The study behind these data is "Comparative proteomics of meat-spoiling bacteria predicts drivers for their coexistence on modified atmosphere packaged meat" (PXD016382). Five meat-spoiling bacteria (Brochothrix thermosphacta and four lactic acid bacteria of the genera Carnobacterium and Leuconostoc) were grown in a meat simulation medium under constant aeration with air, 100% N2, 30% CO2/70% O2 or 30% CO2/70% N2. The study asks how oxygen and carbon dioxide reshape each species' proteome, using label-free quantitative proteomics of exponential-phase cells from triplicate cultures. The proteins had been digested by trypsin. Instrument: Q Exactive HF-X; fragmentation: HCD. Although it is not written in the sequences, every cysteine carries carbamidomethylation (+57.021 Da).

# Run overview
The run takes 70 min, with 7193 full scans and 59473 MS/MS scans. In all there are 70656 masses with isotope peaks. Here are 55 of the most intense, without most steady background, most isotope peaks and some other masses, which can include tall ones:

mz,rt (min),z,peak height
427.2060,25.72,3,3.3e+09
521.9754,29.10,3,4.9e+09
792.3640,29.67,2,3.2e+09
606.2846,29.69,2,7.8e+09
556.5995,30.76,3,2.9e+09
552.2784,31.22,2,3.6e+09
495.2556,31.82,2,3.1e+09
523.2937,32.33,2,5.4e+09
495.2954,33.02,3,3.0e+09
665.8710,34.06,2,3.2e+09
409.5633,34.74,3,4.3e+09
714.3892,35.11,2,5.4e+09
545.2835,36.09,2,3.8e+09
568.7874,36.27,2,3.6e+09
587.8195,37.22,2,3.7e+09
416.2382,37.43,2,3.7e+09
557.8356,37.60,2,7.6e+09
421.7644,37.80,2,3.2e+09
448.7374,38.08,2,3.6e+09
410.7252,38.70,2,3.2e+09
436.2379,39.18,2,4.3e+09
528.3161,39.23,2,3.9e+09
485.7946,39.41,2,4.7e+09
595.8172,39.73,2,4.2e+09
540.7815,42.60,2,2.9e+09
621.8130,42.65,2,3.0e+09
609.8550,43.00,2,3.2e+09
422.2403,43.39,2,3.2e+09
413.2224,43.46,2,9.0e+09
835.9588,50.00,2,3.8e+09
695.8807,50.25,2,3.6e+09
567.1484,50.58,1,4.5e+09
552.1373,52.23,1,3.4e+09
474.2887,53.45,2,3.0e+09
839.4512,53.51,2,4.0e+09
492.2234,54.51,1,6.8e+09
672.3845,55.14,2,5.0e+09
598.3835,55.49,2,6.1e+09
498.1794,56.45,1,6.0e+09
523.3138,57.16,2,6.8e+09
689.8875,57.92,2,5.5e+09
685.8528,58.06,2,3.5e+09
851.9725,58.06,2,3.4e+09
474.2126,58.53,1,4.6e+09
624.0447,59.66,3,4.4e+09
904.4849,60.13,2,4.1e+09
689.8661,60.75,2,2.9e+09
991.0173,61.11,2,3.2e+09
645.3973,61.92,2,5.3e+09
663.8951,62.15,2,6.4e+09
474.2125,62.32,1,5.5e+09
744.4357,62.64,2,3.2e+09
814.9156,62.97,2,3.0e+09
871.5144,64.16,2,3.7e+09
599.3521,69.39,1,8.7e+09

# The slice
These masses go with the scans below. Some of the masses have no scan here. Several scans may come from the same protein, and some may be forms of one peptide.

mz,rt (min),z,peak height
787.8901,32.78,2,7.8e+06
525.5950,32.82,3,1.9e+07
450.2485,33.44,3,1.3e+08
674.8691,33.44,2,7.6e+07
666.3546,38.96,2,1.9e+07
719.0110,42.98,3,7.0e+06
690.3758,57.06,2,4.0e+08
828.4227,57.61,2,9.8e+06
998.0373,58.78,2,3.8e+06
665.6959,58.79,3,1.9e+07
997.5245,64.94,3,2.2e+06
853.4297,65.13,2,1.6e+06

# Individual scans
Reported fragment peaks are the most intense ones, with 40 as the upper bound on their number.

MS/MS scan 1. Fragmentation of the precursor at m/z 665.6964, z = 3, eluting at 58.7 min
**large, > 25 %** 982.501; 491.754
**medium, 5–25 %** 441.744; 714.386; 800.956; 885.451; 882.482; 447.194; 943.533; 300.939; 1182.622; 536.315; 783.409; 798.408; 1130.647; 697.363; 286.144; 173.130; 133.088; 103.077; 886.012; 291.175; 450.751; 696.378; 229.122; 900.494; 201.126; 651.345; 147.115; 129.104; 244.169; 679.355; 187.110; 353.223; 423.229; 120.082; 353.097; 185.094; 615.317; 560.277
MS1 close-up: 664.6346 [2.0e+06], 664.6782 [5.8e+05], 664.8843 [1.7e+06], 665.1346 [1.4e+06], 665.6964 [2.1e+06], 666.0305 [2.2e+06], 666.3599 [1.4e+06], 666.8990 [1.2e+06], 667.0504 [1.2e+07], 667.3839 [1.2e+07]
Fragment annotation: 147.115 y1 | 423.229 y3 | 536.315 y4 | 651.345 y5 | 798.408 y6 | 885.451 y7 | 982.501 y8 | 491.754 y8++ | 1182.622 y10 | 615.317 b6 | 714.386 b7 | 900.494 b9 | 450.751 b9++ | 129.104 y1-H2O | 696.378 b7-H2O | 697.363 b7-NH3 | 882.482 b9-H2O | 441.744 b9-H2O++ | 173.130 SL-CO internal | 185.094 PS internal | 187.110 VS internal | 201.126 SL internal | 229.122 DL internal | 447.194 PSFD internal | 560.277 PSFDL internal | 120.082 immonium F
ID: QGKDVSVVSLPSFDLFEK
Confidence: 99%
Could also be: nothing close
Protein: Transketolase (tkt, A0AAW8R8E8)

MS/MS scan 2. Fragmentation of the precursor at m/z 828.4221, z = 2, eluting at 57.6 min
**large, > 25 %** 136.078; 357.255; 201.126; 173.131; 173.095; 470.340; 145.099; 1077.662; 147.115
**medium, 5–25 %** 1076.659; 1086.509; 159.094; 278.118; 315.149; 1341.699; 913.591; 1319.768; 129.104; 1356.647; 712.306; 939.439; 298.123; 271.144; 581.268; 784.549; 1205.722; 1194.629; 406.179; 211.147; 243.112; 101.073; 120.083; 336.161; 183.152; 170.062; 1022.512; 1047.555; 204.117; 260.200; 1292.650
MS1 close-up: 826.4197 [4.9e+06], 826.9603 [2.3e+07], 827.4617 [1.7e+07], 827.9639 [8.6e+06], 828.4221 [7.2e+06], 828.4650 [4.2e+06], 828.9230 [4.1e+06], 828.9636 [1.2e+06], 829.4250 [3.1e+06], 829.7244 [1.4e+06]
Fragment annotation: 1047.555 y9 | 1194.629 y10 | 1341.699 y11 | 315.149 b2 | 298.123 b2-NH3 | 120.083 immonium F | 159.094 immonium W
ID: WQFFENTLTINSR
Confidence: 90%
Could also be: nothing close
Protein: DUF4767 domain-containing protein (CKN69_05140, A0A7Z8G5T8)

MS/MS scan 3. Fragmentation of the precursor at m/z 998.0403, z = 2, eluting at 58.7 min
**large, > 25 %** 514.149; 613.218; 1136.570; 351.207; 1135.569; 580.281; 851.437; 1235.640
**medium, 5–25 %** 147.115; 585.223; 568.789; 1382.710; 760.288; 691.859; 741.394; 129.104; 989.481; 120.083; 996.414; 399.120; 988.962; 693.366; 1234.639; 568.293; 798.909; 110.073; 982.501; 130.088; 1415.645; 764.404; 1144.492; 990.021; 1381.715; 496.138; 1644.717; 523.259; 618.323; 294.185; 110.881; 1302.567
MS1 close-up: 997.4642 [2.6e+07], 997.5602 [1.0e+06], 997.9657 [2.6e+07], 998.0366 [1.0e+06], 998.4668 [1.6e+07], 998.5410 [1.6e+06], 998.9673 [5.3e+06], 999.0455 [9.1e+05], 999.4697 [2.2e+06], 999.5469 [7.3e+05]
Fragment annotation: 147.115 y1 | 982.501 y8 | 130.088 y1-NH3 | 851.437 b16-H2O++ | 120.083 immonium F
ID: QGKDVSVVSLPSFDLFEK
Confidence: 60%
Could also be: another sequence or form, probability 40%
Protein: Transketolase (tkt, A0AAW8R8E8), if the peptide is right

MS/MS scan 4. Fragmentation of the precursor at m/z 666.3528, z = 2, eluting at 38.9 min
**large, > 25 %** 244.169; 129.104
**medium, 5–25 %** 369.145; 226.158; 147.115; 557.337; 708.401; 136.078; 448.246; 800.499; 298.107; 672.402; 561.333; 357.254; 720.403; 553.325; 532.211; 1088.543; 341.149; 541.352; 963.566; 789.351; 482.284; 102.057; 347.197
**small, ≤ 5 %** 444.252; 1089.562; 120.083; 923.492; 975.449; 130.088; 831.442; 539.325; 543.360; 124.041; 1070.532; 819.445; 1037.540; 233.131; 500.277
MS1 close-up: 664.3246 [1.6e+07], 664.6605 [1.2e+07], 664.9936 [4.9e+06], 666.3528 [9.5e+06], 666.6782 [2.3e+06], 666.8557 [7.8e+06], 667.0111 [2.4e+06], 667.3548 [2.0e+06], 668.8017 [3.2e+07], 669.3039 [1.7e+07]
Fragment annotation: 147.115 y1 | 244.169 y2 | 357.254 y3 | 543.360 y5 | 672.402 y6 | 800.499 y7 | 963.566 y8 | 482.284 y8++ | 553.325 y10++ | 298.107 b3 | 369.145 b4 | 532.211 b5 | 789.351 b7 | 975.449 b9 | 1088.543 b10 | 129.104 y1-H2O | 130.088 y1-NH3 | 226.158 y2-H2O | 1070.532 b10-H2O | 341.149 a4 | 444.252 KESV internal | 102.057 immonium E | 136.078 immonium Y
ID: (-17.03)-QDAAYKESVLPK
Confidence: 99%
Could also be: nothing close
Protein: Transketolase (tkt, A0AAW8R8E8)

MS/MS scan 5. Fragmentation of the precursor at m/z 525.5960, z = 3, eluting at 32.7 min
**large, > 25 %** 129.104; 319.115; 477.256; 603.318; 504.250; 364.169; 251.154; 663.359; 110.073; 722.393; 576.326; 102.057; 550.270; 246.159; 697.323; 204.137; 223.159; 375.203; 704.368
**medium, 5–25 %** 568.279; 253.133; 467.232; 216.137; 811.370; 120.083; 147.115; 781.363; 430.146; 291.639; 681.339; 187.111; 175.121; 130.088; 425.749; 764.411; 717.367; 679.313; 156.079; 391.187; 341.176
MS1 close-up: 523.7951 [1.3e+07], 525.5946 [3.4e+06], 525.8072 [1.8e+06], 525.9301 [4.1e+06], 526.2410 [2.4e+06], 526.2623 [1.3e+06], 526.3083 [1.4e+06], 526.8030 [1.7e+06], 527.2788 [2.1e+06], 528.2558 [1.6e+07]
Fragment annotation: 147.115 y1 | 204.137 y2 | 364.169 y3 | 477.256 y4 | 576.326 y5 | 663.359 y6 | 764.411 y7 | 504.250 y9++ | 251.154 b2 | 467.232 b4 | 568.279 b5 | 697.323 b6 | 811.370 b7 | 129.104 y1-H2O | 130.088 y1-NH3 | 187.111 y2-NH3 | 550.270 b5-H2O | 679.313 b6-H2O | 223.159 a2 | 102.057 immonium E | 110.073 immonium H
ID: HLSETENTSVLCGK
Confidence: 99%
Could also be: nothing close
Protein: Beta-ketoacyl-[acyl-carrier-protein] synthase III (fabH, A0A2R7ZZJ5)

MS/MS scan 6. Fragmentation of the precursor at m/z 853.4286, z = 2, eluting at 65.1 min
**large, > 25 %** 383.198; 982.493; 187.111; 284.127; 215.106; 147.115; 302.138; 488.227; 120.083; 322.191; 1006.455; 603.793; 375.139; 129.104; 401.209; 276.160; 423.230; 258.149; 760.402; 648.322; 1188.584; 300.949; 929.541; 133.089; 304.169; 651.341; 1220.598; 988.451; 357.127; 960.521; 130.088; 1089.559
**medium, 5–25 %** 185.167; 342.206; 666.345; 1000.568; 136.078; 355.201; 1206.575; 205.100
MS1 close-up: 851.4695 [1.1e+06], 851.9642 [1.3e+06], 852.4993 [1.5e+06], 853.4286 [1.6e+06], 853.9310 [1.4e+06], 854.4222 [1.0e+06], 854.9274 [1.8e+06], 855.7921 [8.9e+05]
Fragment annotation: 147.115 y1 | 276.160 y2 | 423.230 y3 | 1006.455 y8 | 1206.575 y10 | 603.793 y10++ | 215.106 b2 | 302.138 b3 | 401.209 b4 | 129.104 y1-H2O | 130.088 y1-NH3 | 258.149 y2-H2O | 988.451 y8-H2O | 284.127 b3-H2O | 383.198 b4-H2O | 187.111 a2 | 120.083 immonium F
ID: DVSVVSLPSFDLFEK with an aluminium ion in place of three protons (+23.958 Da); the site is not settled
Confidence: 90%
Could also be: nothing close
Protein: Transketolase (tkt, A0AAW8R8E8)

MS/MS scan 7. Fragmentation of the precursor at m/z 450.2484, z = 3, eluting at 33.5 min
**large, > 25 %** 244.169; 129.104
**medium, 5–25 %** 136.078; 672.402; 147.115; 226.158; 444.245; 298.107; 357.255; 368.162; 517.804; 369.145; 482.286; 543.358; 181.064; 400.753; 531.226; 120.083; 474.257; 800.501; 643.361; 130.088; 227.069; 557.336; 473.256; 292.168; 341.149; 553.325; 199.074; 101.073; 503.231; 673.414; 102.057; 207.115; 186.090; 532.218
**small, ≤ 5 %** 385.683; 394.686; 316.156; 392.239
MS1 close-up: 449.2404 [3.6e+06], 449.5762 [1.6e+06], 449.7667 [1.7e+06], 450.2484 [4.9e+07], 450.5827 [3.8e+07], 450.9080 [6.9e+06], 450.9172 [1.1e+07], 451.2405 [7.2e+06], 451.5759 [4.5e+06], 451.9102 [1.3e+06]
Compared with scan 4, the neutral mass is about 17.03 Da heavier. Shared peaks include that scan's y1, y2, y3, y5, y6, y7, y8++ and y10++.
Fragment annotation: 147.115 y1 | 244.169 y2 | 357.255 y3 | 543.358 y5 | 672.402 y6 | 800.501 y7 | 400.753 y7++ | 482.286 y8++ | 517.804 y9++ | 553.325 y10++ | 129.104 y1-H2O | 130.088 y1-NH3 | 226.158 y2-H2O | 392.239 y7-NH3++ | 227.069 b2-NH3 | 298.107 b3-NH3 | 368.162 b4-H2O | 369.145 b4-NH3 | 531.226 b5-H2O | 394.686 b7-H2O++ | 101.073 a1 | 444.245 precursor-H2O+++ | 292.168 YK internal | 316.156 ESV internal | 102.057 immonium E | 136.078 immonium Y
ID: QDAAYKESVLPK
Confidence: 99%
Could also be: nothing close
Protein: Transketolase (tkt, A0AAW8R8E8)

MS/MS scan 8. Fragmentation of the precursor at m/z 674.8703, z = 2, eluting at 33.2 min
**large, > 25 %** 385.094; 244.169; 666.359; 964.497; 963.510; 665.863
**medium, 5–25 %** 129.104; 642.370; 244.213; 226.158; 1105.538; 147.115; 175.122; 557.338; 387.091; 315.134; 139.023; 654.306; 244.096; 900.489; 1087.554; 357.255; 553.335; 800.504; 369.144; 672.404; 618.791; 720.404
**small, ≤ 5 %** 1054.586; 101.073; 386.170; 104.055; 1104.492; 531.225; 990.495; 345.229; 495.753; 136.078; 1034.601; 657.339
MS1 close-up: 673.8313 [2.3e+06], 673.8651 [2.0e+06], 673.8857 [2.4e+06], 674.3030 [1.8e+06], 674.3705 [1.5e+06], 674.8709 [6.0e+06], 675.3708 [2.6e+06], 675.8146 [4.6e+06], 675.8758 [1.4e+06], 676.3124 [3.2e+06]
The same neutral mass as scan 7, at another charge and at about the same time. Shared peaks include that scan's y1, y2, y3, y6 and y7.
Fragment annotation: 147.115 y1 | 244.169 y2 | 357.255 y3 | 672.404 y6 | 800.504 y7 | 1034.601 y9 | 244.096 b2 | 315.134 b3 | 386.170 b4 | 129.104 y1-H2O | 226.158 y2-H2O | 369.144 b4-NH3 | 531.225 b5-H2O | 1087.554 b10-H2O | 101.073 a1 | 665.863 precursor-H2O++ | 666.359 precursor-NH3++ | 136.078 immonium Y
ID: QDAAYKESVLPK
Confidence: 99%
Could also be: nothing close
Protein: Transketolase (tkt, A0AAW8R8E8)

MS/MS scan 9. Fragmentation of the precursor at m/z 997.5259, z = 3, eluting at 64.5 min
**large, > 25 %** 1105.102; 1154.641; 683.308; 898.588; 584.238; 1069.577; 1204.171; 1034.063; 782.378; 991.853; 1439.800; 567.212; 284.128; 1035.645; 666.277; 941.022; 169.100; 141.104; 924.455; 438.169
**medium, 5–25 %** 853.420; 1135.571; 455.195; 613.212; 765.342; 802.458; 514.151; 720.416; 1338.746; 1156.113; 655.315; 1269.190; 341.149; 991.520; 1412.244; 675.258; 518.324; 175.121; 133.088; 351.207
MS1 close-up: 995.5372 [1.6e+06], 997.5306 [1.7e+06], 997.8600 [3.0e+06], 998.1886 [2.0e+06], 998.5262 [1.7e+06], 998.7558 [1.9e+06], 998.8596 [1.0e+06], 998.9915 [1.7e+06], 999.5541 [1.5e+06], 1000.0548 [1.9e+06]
Fragment annotation: 175.121 y1 | 898.588 y8 | 1035.645 y9 | 518.324 y9++ | 1338.746 y12 | 1439.800 y13 | 941.022 y17++ | 1034.063 y18++ | 1069.577 y19++ | 1105.102 y20++ | 1154.641 y21++ | 1204.171 y22++ | 169.100 b2 | 284.128 b3 | 341.149 b4 | 455.195 b5 | 584.238 b6 | 683.308 b7 | 782.378 b8 | 853.420 b9 | 924.455 b10 | 438.169 b5-NH3 | 567.212 b6-NH3 | 666.277 b7-NH3 | 141.104 a2 | 655.315 a7 | 991.520 precursor-H2O+++ | 991.853 precursor-NH3+++
ID: PADGNEVVAAWEQAITSTDHPTVLVLTR
Confidence: 99%
Could also be: nothing close
Protein: Transketolase (tkt, A0AAW8R8E8)

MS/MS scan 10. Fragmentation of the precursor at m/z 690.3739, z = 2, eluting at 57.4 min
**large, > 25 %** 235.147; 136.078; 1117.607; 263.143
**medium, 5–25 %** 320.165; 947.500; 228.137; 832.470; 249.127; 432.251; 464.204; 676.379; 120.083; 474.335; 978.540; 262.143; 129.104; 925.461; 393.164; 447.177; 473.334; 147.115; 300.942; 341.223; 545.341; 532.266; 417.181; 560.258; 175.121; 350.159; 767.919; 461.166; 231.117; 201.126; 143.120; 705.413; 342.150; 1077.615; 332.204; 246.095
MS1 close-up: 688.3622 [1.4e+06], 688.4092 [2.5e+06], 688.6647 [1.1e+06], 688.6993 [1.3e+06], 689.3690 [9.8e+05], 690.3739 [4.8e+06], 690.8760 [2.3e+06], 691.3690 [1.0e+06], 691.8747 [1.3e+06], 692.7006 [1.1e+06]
Fragment annotation: 147.115 y1 | 262.143 y2 | 432.251 y4 | 545.341 y5 | 676.379 y6 | 832.470 y8 | 947.500 y9 | 1117.607 y11 | 263.143 b2 | 320.165 b3 | 129.104 y1-H2O | 235.147 a2 | 136.078 immonium Y
ID: YVGLDGVMLGIDK
Confidence: 99%
Could also be: nothing close
Protein: Transketolase (tkt, A0AAW8R8E8)

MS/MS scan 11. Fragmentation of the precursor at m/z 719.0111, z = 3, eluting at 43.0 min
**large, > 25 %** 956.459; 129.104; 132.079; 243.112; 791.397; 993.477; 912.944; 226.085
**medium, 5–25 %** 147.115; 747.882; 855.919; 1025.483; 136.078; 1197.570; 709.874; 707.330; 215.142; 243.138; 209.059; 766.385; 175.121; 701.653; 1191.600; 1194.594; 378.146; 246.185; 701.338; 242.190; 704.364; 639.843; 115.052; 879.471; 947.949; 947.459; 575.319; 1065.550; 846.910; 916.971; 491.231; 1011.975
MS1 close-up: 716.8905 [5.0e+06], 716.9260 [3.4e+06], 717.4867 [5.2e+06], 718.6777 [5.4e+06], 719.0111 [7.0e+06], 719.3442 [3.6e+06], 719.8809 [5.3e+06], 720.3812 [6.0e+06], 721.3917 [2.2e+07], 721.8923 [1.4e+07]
Fragment annotation: 175.121 y1 | 575.319 y8++ | 639.843 y9++ | 704.364 y10++ | 747.882 y11++ | 791.397 y12++ | 855.919 y13++ | 912.944 y14++ | 956.459 y15++ | 243.112 b2 | 846.910 y13-H2O++ | 947.459 y15-H2O++ | 947.949 y15-NH3++ | 1011.975 y16-NH3++ | 226.085 b2-NH3 | 215.142 EL-CO internal | 243.138 EL internal | 136.078 immonium Y
ID: NQSNESSEELIWENYRR with an M+1 precursor
Confidence: 99%
Could also be: nothing close
Protein: DUF4767 domain-containing protein (CKN69_05140, A0A7Z8G5T8)

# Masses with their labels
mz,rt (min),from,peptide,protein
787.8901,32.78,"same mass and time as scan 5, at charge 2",HLSETENTSVLCGK,fabH
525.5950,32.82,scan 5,HLSETENTSVLCGK,fabH
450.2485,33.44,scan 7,QDAAYKESVLPK,tkt
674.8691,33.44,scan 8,QDAAYKESVLPK,tkt
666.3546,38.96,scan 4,(-17.03)-QDAAYKESVLPK,tkt
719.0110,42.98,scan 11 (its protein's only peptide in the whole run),NQSNESSEELIWENYRR with an M+1 precursor,DUF4767 domain-containing protein (A0A7Z8G5T8) (rests on one peptide)
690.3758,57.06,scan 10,YVGLDGVMLGIDK,tkt
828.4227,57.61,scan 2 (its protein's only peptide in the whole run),WQFFENTLTINSR,DUF4767 domain-containing protein (A0A7Z8G5T8) (rests on one peptide)
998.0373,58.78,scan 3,QGKDVSVVSLPSFDLFEK (uncertain),"tkt, if the peptide is right"
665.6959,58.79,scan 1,QGKDVSVVSLPSFDLFEK,tkt
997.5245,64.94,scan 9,PADGNEVVAAWEQAITSTDHPTVLVLTR,tkt
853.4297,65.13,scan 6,"DVSVVSLPSFDLFEK and an aluminium ion in place of three protons (+23.958 Da), position not fixed by the fragments",tkt

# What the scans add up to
- Scans 1, 4, 6, 7, 8, 9 and 10: 5 peptides of Transketolase (tkt, A0AAW8R8E8). These scans cover residues 492-519, 575-604 and 623-635 of its 663 residues. Scan 3 may belong here too.
- Scans 2 and 11: 2 peptides of DUF4767 domain-containing protein (CKN69_05140, A0A7Z8G5T8). These scans cover residues 104-116 and 214-230 of its 307 residues.